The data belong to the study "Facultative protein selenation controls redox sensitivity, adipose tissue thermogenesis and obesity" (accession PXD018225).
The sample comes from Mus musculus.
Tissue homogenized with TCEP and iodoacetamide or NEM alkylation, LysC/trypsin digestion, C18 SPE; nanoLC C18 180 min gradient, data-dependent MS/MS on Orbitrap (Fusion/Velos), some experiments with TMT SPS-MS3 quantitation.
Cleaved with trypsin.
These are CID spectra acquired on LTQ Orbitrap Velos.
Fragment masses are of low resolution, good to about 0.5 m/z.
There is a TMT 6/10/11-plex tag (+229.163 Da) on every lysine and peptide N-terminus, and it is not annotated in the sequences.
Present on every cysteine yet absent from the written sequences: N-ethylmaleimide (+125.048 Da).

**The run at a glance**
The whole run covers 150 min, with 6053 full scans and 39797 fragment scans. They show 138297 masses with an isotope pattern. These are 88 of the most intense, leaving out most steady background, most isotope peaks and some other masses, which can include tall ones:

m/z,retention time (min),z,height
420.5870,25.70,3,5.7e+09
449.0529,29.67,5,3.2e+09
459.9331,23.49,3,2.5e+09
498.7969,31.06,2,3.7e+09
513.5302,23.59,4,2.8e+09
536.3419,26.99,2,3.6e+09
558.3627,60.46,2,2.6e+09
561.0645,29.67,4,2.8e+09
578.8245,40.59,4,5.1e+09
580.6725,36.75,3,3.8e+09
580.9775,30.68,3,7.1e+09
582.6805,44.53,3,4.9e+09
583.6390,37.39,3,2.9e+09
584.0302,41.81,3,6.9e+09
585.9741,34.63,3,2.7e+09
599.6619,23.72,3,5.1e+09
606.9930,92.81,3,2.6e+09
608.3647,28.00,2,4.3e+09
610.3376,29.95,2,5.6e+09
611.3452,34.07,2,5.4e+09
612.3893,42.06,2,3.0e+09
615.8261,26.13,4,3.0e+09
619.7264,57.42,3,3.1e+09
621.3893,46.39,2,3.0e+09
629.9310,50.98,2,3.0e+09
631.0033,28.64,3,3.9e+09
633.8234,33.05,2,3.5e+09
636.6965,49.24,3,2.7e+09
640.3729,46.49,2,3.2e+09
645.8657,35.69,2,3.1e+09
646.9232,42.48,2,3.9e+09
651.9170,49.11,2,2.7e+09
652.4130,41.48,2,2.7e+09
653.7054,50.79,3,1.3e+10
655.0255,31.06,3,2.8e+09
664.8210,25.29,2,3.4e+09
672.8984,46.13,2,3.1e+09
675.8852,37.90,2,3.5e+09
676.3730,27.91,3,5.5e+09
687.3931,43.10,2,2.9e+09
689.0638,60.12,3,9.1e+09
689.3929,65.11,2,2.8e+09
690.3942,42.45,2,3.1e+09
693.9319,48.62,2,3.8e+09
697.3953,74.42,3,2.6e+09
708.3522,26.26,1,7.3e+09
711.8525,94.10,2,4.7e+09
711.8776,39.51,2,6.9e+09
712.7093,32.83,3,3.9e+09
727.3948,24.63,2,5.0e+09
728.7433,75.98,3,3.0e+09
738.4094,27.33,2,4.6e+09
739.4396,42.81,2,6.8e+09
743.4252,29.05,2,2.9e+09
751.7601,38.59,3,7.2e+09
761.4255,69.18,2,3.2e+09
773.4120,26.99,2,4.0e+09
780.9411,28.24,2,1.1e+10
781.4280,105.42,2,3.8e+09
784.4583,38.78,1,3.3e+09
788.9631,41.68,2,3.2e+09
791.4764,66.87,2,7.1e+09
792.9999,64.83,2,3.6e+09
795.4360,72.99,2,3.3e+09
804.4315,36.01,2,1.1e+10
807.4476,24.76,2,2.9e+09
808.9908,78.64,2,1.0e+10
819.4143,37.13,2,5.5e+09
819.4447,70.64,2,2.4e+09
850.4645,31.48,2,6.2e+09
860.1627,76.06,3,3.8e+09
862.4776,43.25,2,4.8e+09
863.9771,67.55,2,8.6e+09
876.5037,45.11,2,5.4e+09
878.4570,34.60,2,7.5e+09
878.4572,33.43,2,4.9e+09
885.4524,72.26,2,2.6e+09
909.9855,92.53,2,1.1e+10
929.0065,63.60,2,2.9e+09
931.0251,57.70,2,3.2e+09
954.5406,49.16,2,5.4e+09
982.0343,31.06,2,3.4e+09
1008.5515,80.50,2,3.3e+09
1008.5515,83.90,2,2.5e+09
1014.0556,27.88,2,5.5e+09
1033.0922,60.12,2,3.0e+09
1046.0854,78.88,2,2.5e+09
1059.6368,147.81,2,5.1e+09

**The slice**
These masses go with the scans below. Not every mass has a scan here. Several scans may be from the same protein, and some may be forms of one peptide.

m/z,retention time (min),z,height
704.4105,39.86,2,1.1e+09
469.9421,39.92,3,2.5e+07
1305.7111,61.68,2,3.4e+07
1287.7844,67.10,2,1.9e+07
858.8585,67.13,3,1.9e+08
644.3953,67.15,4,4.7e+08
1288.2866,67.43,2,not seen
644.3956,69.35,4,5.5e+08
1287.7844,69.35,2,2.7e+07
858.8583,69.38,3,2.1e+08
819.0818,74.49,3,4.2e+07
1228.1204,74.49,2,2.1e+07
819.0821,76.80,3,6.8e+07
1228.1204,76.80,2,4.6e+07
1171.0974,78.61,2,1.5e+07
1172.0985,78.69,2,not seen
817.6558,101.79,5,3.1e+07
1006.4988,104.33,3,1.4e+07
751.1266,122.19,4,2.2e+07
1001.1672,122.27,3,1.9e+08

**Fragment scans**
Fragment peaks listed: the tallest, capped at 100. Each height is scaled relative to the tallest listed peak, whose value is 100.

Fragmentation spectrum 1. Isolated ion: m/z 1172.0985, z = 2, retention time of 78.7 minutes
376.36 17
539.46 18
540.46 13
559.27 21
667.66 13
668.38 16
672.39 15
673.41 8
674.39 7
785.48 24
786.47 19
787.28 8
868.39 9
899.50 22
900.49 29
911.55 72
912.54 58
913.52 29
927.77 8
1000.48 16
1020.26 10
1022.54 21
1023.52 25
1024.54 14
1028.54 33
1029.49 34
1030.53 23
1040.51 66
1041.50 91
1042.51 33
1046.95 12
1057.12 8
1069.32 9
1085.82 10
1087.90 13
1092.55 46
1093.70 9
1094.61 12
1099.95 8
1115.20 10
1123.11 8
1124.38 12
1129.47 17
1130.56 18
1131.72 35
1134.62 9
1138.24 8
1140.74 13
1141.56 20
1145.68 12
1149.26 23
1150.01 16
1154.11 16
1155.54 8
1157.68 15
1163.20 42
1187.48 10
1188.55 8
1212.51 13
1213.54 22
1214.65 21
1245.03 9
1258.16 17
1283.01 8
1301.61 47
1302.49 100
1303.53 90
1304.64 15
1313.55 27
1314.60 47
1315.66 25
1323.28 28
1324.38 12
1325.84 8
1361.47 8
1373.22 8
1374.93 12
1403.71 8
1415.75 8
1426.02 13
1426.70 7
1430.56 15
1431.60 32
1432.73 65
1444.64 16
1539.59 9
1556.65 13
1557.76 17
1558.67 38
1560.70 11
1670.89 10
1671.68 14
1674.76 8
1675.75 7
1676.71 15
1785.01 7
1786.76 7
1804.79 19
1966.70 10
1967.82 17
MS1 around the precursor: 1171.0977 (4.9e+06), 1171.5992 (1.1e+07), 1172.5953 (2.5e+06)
Sequences that fit: {"TCLLN[Deamidated]ETGDEPFQYK isolated at M+1": 0.60, "TCLLNETGDEPFQYK isolated at M+2": 0.25}
A deamidated peptide is hard to tell from a heavier isotope of the unmodified one.
From: Glutamine synthetase (Glul, P15105)
Assigned peaks under the best match:
- y1, 376.36
- y2, 539.46
- b2, 559.27
- b3, 672.39
- b3 iso1, 673.41
- b4, 785.48
- b5, 900.49
- y5, 911.55
- y6-H2O, 1022.54
- y6-NH3, 1023.52
- y6-NH3 iso1, 1024.54
- b6, 1029.49
- b6 iso1, 1030.53
- y6, 1040.51
- b7, 1130.56
- y7, 1155.54
- b8, 1187.48
- b8 iso1, 1188.55
- y8, 1212.51
- b9, 1302.49
- b9 iso1, 1303.53
- y9, 1313.55
- a10, 1403.71
- b10, 1431.60
- y11-H2O, 1539.59
- y11, 1557.76
- y12, 1670.89
- b13-NH3, 1786.76
- b14, 1966.70

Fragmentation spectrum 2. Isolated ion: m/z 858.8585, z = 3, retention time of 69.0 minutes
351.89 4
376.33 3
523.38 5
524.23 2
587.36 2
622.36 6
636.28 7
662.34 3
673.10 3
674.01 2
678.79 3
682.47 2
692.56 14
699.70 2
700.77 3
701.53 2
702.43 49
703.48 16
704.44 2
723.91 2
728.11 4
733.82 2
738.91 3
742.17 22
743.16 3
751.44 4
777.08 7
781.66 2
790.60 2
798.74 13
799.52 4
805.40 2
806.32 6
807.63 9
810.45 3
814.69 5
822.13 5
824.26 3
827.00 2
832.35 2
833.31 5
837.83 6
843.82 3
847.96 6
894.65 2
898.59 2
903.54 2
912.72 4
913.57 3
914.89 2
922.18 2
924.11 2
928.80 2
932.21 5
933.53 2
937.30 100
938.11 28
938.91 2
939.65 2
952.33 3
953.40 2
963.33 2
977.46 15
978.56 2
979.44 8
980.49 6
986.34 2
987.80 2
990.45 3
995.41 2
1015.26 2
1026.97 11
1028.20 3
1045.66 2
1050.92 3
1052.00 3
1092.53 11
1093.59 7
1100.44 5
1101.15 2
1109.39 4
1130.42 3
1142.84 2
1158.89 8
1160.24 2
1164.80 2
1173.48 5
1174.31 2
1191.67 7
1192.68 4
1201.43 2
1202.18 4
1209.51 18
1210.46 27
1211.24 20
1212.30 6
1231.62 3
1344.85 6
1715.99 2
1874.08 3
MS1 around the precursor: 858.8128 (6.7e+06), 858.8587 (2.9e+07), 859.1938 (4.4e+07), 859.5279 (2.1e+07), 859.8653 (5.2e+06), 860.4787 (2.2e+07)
Sequences that fit: {"KDPNKLVLCEVFK": 0.99}
From: Glutamine synthetase (Glul, P15105)
Assigned peaks:
- y2, 523.38
- y2 iso1, 524.23
- b1, 587.36
- y3, 622.36
- b6^2+, 692.56
- b2, 702.43
- b2 iso1, 703.48
- b7^2+, 742.17
- y4, 751.44
- b8^2+, 798.74
- b9^2+, 912.72
- y11^2+, 937.30
- b10^2+, 977.46
- y5, 979.44
- y5 iso1, 980.49
- b11^2+, 1026.97
- y6, 1092.53
- y6 iso1, 1093.59
- y7, 1191.67
- y7 iso1, 1192.68

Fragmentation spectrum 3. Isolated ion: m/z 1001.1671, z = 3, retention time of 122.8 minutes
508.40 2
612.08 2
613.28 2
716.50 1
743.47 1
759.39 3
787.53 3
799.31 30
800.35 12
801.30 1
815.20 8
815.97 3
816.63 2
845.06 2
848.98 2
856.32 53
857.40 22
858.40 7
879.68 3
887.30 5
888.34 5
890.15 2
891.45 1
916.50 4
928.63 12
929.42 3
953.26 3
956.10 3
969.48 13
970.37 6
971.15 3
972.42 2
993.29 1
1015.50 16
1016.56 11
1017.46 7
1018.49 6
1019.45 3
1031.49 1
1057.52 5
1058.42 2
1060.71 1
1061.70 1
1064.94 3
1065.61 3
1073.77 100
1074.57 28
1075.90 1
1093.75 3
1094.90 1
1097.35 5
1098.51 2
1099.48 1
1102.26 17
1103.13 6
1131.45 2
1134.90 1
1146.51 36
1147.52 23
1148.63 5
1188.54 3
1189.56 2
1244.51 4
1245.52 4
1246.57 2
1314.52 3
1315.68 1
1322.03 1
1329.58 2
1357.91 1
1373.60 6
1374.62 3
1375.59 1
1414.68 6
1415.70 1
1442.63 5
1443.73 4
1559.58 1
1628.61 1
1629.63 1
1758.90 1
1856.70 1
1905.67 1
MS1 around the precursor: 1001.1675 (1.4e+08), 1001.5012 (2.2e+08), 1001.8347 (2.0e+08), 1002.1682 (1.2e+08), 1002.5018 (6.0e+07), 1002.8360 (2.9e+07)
Sequences that fit: {"ITGTNAEVMPAQWEFQIGPCEGIR": 0.99}
From: Glutamine synthetase (Glul, P15105)
Assigned peaks:
- a6, 759.39
- b6, 787.53
- y6, 799.31
- y6 iso1, 800.35
- b13^2+, 815.20
- y7, 856.32
- y7 iso1, 857.40
- b7, 916.50
- y15^2+, 928.63
- y8, 969.48
- y8 iso1, 970.37
- b8, 1015.50
- b8 iso1, 1016.56
- b17^2+, 1073.77
- y9, 1097.35
- y9 iso1, 1098.51
- b18^2+, 1102.26
- b9, 1146.51
- b9 iso1, 1147.52
- y10, 1244.51
- y10 iso1, 1245.52
- b11, 1314.52
- b11 iso1, 1315.68
- y11, 1373.60
- y11 iso1, 1374.62
- b12, 1442.63
- b12 iso1, 1443.73

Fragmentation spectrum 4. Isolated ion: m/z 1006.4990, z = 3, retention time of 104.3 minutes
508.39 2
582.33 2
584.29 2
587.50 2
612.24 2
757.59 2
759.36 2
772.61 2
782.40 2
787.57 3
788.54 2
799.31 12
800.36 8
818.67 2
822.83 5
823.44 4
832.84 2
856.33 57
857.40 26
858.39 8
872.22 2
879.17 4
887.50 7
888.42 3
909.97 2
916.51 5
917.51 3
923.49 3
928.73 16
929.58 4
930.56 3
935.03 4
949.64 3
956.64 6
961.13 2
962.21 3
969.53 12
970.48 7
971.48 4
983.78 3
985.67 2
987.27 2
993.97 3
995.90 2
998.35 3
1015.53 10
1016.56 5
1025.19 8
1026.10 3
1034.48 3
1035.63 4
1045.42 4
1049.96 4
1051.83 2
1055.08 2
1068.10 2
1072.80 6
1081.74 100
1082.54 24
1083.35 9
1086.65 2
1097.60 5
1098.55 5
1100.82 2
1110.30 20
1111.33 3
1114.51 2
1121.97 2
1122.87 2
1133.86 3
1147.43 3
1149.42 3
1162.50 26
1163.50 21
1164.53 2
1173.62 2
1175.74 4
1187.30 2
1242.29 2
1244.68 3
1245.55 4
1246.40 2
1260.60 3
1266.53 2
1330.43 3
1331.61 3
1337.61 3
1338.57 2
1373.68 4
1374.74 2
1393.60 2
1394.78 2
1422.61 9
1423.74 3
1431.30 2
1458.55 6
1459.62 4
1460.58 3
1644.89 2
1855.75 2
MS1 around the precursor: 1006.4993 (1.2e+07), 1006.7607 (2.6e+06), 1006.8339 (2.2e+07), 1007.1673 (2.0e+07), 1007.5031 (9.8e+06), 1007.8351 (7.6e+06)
Compared with scan 3, the neutral mass is about 16.00 Da heavier. The peaks in common include that scan's b8, y6, y7, y8, y9, y10, y11 and y15^2+. Shifted by that mass, divided by the ion's charge: that scan's b9 to 1162.50, b13^2+ to 822.83, b17^2+ to 1081.74, b18^2+ to 1110.30.
Sequences that fit: {"ITGTNAEVM[Oxidation]PAQWEFQIGPCEGIR": 0.99}
From: Glutamine synthetase (Glul, P15105)
Assigned peaks:
- b4-H2O, 584.29
- b6, 787.57
- b6 iso1, 788.54
- y6, 799.31
- b13^2+, 822.83
- y7, 856.33
- y7 iso1, 857.40
- b14^2+, 887.50
- b7, 916.51
- b7 iso1, 917.51
- y15^2+, 928.73
- b15^2+, 961.13
- y8, 969.53
- y8 iso1, 970.48
- b8, 1015.53
- b8 iso1, 1016.56
- b17^2+, 1081.74
- y9, 1097.60
- b18^2+, 1110.30
- b9, 1162.50
- b9 iso1, 1163.50
- y10, 1244.68
- y11, 1373.68
- y11 iso1, 1374.74
- b23^2+, 1422.61
- b13, 1644.89
- y15, 1855.75

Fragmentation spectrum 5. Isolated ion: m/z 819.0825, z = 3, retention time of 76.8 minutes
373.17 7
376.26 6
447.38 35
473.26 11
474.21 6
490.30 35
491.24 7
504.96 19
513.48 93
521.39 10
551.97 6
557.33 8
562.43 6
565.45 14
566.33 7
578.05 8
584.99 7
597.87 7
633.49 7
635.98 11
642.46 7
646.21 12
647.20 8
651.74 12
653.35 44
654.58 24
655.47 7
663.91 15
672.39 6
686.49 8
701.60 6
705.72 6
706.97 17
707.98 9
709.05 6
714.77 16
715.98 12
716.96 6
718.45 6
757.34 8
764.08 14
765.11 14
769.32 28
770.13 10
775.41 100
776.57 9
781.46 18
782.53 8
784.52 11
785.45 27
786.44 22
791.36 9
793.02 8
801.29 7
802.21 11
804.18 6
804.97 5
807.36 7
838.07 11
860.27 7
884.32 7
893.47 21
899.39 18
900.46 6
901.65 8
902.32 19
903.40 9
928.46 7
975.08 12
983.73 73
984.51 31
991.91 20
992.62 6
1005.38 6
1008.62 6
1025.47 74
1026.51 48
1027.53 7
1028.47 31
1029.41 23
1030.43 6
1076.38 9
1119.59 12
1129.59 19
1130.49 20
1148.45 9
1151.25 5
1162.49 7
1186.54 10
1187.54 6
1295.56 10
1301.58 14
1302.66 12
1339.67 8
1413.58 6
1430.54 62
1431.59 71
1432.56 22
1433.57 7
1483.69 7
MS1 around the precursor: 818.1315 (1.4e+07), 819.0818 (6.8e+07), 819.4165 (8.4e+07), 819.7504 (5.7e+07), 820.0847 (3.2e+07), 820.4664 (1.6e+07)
Sequences that fit: {"TCLLNETGDEPFQYKN": 0.99}
From: Glutamine synthetase (Glul, P15105)
Assigned peaks:
- y2-NH3, 473.26
- y2, 490.30
- y2 iso1, 491.24
- y6^2+, 513.48
- b7^2+, 565.45
- y3, 653.35
- y9^2+, 663.91
- b3, 672.39
- b10-H2O^2+, 706.97
- y10^2+, 714.77
- y4, 781.46
- y4 iso1, 782.53
- b4, 785.45
- b12^2+, 838.07
- b5, 899.39
- b5 iso1, 900.46
- y5, 928.46
- b14^2+, 983.73
- y6, 1025.47
- y6 iso1, 1026.51
- b6, 1028.47
- b6 iso1, 1029.41
- b7, 1129.59
- b8, 1186.54
- b8 iso1, 1187.54
- b9, 1301.58
- b9 iso1, 1302.66
- b10-NH3, 1413.58
- b10, 1430.54

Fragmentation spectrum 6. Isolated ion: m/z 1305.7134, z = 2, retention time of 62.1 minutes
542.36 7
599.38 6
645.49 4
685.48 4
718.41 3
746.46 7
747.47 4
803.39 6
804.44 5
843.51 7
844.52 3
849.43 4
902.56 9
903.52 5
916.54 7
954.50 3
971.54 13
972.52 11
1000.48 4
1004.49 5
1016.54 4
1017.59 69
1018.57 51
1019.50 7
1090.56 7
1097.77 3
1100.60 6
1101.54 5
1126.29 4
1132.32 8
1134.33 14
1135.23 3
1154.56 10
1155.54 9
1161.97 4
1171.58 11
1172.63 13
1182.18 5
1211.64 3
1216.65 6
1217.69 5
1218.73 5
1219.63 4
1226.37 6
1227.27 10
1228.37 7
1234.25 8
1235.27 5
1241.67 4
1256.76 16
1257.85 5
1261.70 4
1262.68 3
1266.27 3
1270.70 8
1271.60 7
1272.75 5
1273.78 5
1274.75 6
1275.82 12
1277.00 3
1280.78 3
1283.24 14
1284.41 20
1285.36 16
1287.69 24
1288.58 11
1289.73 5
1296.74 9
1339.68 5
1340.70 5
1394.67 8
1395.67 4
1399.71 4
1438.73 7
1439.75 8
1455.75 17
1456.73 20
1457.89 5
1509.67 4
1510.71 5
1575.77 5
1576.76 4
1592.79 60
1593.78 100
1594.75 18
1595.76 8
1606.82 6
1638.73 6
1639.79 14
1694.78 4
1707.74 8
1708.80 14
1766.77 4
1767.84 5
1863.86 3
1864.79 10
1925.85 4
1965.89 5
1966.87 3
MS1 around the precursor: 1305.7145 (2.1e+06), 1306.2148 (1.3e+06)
Sequences that fit: {"LAQGFGVDHGQ[Deamidated]VAEQSAGVLQLR": 0.40, "LAQGFGVDHGQVAEQ[Deamidated]SAGVLQLR": 0.35, "LAQGFGVDHGQVAEQSAGVLQLR isolated at M+1": 0.10}
A deamidated peptide is hard to tell from a heavier isotope of the unmodified one.
From: Malonyl-CoA decarboxylase, mitochondrial (Mlycd, Q99J39)
Assigned peaks under the best match:
- b3, 542.36
- b4, 599.38
- y6, 685.48
- a5, 718.41
- b5, 746.46
- b5 iso1, 747.47
- b6, 803.39
- y8, 843.51
- y8 iso1, 844.52
- b7, 902.56
- b7 iso1, 903.52
- y9-NH3, 954.50
- y9, 971.54
- b8-NH3, 1000.48
- b8, 1017.59
- b8 iso1, 1018.57
- y10, 1100.60
- y10 iso1, 1101.54
- b9, 1154.56
- b9 iso1, 1155.54
- y11, 1171.58
- b10, 1211.64
- y12, 1270.70
- y12 iso1, 1271.60
- p-H2O^2+, 1296.74
- y13, 1399.71
- y14-H2O, 1438.73
- y14, 1456.73
- y14 iso1, 1457.89
- b13, 1510.71
- y15-H2O, 1575.77
- y15, 1593.78
- y15 iso1, 1594.75
- b14, 1639.79
- y16, 1708.80
- b15, 1767.84
- y18, 1864.79
- b17, 1925.85
- b18-NH3, 1965.89
- b18-NH3 iso1, 1966.87

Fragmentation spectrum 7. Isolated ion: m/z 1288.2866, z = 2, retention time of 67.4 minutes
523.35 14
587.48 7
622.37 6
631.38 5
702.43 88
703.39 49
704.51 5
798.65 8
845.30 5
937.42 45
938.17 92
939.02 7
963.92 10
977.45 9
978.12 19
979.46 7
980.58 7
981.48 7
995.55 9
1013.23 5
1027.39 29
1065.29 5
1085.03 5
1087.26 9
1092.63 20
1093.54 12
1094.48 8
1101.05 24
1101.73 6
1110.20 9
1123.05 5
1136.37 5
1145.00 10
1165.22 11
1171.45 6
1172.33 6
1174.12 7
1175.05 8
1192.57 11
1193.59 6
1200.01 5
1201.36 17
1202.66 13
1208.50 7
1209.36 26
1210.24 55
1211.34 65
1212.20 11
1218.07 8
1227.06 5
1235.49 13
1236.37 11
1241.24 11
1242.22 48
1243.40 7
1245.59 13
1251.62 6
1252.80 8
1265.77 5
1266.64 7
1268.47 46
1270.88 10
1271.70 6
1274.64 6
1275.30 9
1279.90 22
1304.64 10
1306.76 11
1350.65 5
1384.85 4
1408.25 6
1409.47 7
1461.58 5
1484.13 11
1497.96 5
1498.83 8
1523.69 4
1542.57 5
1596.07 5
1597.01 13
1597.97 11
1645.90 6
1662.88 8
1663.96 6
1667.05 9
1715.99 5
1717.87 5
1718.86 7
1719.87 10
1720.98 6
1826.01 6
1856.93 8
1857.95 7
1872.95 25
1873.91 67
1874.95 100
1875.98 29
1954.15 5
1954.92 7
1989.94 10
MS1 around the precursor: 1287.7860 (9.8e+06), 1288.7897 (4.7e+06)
Relative to scan 2, this peptide measures about 1.00 Da heavier. Recurring here: that scan's b1, b2, y2, y3, y5, y6 and y11^2+.
Sequences that fit: {"KDPN[Deamidated]KLVLCEVFK": 0.55}
From: Glutamine synthetase (Glul, P15105), if the peptide is right
Assigned peaks:
- y2, 523.35
- b1, 587.48
- y3, 622.37
- b2, 702.43
- b2 iso1, 703.39
- y11^2+, 937.42
- y5, 979.46
- y12^2+, 995.55
- y6, 1092.63
- y6 iso1, 1093.54
- y8, 1304.64
- b6, 1384.85
- b8, 1597.01
- b8 iso1, 1597.97
- y11, 1873.91
- b10, 1954.15

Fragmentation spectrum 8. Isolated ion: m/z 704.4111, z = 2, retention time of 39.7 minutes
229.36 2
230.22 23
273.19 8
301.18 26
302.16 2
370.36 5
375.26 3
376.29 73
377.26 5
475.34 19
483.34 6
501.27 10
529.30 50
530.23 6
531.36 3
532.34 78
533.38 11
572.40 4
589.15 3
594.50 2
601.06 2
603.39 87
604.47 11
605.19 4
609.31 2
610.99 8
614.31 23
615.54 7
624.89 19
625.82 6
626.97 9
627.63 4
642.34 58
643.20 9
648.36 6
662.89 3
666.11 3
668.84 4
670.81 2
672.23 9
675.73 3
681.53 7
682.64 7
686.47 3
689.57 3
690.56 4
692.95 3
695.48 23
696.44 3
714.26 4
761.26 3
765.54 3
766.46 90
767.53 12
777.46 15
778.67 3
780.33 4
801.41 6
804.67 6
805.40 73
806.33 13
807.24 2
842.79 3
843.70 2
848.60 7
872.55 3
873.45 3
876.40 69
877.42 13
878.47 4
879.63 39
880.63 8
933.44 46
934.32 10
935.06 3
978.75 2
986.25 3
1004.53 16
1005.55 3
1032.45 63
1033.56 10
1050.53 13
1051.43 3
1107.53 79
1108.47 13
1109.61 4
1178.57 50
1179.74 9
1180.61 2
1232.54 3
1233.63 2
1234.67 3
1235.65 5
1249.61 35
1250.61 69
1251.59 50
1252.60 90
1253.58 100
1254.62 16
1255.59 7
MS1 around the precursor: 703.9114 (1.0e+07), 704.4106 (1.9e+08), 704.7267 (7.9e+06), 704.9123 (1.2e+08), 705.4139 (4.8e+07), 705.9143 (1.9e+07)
Sequences that fit: {"ACLYAGVK": 0.99}
From: Glutamine synthetase (Glul, P15105)
Assigned peaks:
- a1, 273.19
- b1, 301.18
- y1, 376.29
- y1 iso1, 377.26
- y2, 475.34
- a2, 501.27
- b2, 529.30
- b2 iso1, 530.23
- y3, 532.34
- y3 iso1, 533.38
- y4, 603.39
- y4 iso1, 604.47
- a3, 614.31
- b3, 642.34
- b3 iso1, 643.20
- p-H2O^2+, 695.48
- y5, 766.46
- y5 iso1, 767.53
- b4, 805.40
- b4 iso1, 806.33
- b5, 876.40
- b5 iso1, 877.42
- y6, 879.63
- y6 iso1, 880.63
- b6, 933.44
- b6 iso1, 934.32
- a7, 1004.53
- b7, 1032.45
- b7 iso1, 1033.56
- y7, 1107.53
- y7 iso1, 1108.47

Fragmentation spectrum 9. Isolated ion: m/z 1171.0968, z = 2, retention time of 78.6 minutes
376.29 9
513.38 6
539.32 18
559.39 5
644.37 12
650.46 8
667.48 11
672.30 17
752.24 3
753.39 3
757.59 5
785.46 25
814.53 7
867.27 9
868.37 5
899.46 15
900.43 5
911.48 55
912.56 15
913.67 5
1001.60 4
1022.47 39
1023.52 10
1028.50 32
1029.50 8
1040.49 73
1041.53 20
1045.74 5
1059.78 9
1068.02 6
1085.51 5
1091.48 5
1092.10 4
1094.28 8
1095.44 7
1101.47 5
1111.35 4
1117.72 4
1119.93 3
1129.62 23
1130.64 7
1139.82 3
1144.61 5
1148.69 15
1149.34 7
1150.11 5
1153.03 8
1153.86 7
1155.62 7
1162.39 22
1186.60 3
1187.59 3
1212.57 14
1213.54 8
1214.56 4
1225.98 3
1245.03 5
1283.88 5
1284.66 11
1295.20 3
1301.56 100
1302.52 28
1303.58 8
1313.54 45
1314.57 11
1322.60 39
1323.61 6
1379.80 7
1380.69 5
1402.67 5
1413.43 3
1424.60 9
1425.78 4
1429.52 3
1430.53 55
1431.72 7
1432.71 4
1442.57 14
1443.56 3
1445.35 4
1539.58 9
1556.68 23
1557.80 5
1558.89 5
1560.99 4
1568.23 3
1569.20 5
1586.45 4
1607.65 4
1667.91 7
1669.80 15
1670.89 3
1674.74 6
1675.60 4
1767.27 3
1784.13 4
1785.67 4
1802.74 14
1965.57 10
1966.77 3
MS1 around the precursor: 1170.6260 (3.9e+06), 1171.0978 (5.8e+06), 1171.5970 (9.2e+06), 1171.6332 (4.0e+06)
Against scan 5, this peptide measures about 114.05 Da lighter. The peaks in common include scan 5's b3, b4, b5, b6, b7, b8, b9 and b10. Shifted by that mass: scan 5's y2 to 376.29 (y1 here), y3 to 539.32 (y2 here), y4 to 667.48 (y3 here), y5 to 814.53 (y4 here), y6 to 911.48 (y5 here).
Sequences that fit: {"TCLLNETGDEPFQYK": 0.99}
From: Glutamine synthetase (Glul, P15105)
Assigned peaks:
- y1, 376.29
- y2, 539.32
- a3, 644.37
- y3, 667.48
- b3, 672.30
- b4, 785.46
- y4, 814.53
- b5, 899.46
- b5 iso1, 900.43
- y5, 911.48
- y5 iso1, 912.56
- y6-H2O, 1022.47
- b6, 1028.50
- b6 iso1, 1029.50
- y6, 1040.49
- y6 iso1, 1041.53
- b7, 1129.62
- b7 iso1, 1130.64
- y7, 1155.62
- b8, 1186.60
- b8 iso1, 1187.59
- y8, 1212.57
- y8 iso1, 1213.54
- b9-NH3, 1284.66
- b9, 1301.56
- b9 iso1, 1302.52
- y9, 1313.54
- y9 iso1, 1314.57
- a10, 1402.67
- y10-H2O, 1424.60
- y10-H2O iso1, 1425.78
- b10, 1430.53
- b10 iso1, 1431.72
- y10, 1442.57
- y10 iso1, 1443.56
- y11-NH3, 1539.58
- y11, 1556.68
- y11 iso1, 1557.80
- y12, 1669.80
- y12 iso1, 1670.89
- b12, 1674.74
- b12 iso1, 1675.60
- b13, 1802.74

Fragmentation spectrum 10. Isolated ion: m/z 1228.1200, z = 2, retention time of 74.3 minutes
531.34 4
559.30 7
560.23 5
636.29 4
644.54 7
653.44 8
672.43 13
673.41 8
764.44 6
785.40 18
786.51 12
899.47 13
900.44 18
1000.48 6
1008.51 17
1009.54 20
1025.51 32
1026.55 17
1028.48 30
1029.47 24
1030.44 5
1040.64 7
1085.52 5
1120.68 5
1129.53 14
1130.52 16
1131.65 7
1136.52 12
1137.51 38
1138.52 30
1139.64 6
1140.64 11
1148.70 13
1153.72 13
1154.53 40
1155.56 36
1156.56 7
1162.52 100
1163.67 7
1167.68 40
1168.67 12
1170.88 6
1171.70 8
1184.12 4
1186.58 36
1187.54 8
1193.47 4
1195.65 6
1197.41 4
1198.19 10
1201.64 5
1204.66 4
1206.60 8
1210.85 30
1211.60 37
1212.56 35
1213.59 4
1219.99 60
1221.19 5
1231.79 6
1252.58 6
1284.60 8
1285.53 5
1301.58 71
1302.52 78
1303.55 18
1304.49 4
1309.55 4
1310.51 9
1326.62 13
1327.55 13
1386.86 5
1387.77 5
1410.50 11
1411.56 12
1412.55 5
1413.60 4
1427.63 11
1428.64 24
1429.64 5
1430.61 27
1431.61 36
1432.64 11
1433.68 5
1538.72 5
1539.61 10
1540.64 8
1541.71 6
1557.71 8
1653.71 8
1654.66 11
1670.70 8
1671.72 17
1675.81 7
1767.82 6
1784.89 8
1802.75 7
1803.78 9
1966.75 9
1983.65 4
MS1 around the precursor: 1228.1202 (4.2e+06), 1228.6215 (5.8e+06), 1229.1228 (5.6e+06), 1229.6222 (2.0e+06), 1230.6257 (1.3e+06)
Same neutral mass as scan 5, at another charge, but 2 min earlier. Recurring here: scan 5's b5, b6, b7, b8, b9, b10, y3 and y6.
Sequences that fit: {"TCLLNETGDEPFQYKN": 0.99}
From: Glutamine synthetase (Glul, P15105)
Assigned peaks:
- a2, 531.34
- b2, 559.30
- y3-NH3, 636.29
- y3, 653.44
- b3, 672.43
- y4-NH3, 764.44
- b4, 785.40
- b5, 899.47
- a6, 1000.48
- y6-NH3, 1008.51
- y6, 1025.51
- y6 iso1, 1026.55
- b6, 1028.48
- b6 iso1, 1029.47
- b7, 1129.53
- y7-H2O, 1136.52
- y7-NH3, 1137.51
- y7-NH3 iso1, 1138.52
- y7, 1154.53
- y7 iso1, 1155.56
- b15^2+, 1162.52
- b8, 1186.58
- b8 iso1, 1187.54
- p-NH3^2+, 1219.99
- y8-NH3, 1252.58
- b9-NH3, 1284.60
- b9-NH3 iso1, 1285.53
- b9, 1301.58
- y9-NH3, 1309.55
- y9, 1326.62
- y9 iso1, 1327.55
- y10, 1427.63
- b10, 1430.61
- y11-H2O, 1538.72
- y11-NH3, 1539.61
- y11-NH3 iso1, 1540.64
- y12-NH3, 1653.71
- y12, 1670.70
- b13-H2O, 1784.89
- b13, 1802.75
- b13 iso1, 1803.78

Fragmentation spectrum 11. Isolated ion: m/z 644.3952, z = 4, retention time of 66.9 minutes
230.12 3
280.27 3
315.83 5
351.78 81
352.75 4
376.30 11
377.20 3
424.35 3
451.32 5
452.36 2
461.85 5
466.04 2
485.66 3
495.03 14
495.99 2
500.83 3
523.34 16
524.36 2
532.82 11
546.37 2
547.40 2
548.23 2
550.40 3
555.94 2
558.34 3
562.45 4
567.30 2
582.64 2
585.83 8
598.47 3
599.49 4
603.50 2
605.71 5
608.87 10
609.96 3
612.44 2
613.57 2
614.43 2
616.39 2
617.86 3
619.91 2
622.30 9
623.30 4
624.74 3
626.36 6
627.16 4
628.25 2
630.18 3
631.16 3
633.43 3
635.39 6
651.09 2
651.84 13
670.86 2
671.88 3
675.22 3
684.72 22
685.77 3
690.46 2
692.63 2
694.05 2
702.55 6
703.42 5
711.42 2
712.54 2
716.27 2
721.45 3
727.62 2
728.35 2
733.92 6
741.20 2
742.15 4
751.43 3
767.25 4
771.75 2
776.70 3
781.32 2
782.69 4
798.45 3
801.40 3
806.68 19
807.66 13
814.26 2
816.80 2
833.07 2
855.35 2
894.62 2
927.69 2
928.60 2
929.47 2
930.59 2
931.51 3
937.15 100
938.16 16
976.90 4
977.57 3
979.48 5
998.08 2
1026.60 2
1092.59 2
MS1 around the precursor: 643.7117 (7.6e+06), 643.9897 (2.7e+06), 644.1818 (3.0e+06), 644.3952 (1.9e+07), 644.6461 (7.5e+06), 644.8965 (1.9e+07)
The same neutral mass as scan 2, at another charge, but 2 min earlier. The peaks in common include scan 2's b2, y2, y3, y4, y5, y6 and y11^2+.
Sequences that fit: {"KDPNKLVLCEVFK": 0.99}
From: Glutamine synthetase (Glul, P15105)
Assigned peaks:
- b2^2+, 351.78
- y1, 376.30
- y1 iso1, 377.20
- b7^3+, 495.03
- y2, 523.34
- y2 iso1, 524.36
- b8^3+, 532.82
- b9^3+, 608.87
- y3, 622.30
- y3 iso1, 623.30
- b10^3+, 651.84
- b11^3+, 684.72
- b2, 702.55
- y4, 751.43
- y11^2+, 937.15
- y5, 979.48
- y6, 1092.59

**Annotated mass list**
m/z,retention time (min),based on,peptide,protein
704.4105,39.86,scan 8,ACLYAGVK,Glul
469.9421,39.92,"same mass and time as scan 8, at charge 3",ACLYAGVK,Glul
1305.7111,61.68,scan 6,LAQGFGVDHGQ[Deamidated]VAEQSAGVLQLR (uncertain),Mlycd
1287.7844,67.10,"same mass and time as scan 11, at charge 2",KDPNKLVLCEVFK,Glul
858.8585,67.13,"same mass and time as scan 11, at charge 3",KDPNKLVLCEVFK,Glul
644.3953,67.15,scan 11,KDPNKLVLCEVFK,Glul
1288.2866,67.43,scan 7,KDPN[Deamidated]KLVLCEVFK (uncertain),"Glul, if the peptide is right"
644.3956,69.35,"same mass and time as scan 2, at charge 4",KDPNKLVLCEVFK,Glul
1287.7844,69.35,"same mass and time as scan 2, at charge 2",KDPNKLVLCEVFK,Glul
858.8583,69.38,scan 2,KDPNKLVLCEVFK,Glul
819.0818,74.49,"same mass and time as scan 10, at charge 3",TCLLNETGDEPFQYKN,Glul
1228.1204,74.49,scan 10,TCLLNETGDEPFQYKN,Glul
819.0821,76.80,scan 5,TCLLNETGDEPFQYKN,Glul
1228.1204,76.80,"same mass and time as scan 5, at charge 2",TCLLNETGDEPFQYKN,Glul
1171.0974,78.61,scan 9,TCLLNETGDEPFQYK,Glul
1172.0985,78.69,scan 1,TCLLN[Deamidated]ETGDEPFQYK isolated at M+1 (uncertain),Glul
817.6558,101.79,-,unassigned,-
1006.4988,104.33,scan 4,ITGTNAEVM[Oxidation]PAQWEFQIGPCEGIR,Glul
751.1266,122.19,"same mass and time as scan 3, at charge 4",ITGTNAEVMPAQWEFQIGPCEGIR,Glul
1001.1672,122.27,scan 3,ITGTNAEVMPAQWEFQIGPCEGIR,Glul

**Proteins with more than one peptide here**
- Scans 1, 2, 3, 4, 5, 8, 9, 10 and 11: 5 peptides of Glutamine synthetase (Glul, P15105). These scans cover residues 91-103, 182-213 and 358-373 of its 373 residues. Scan 7 may belong here too.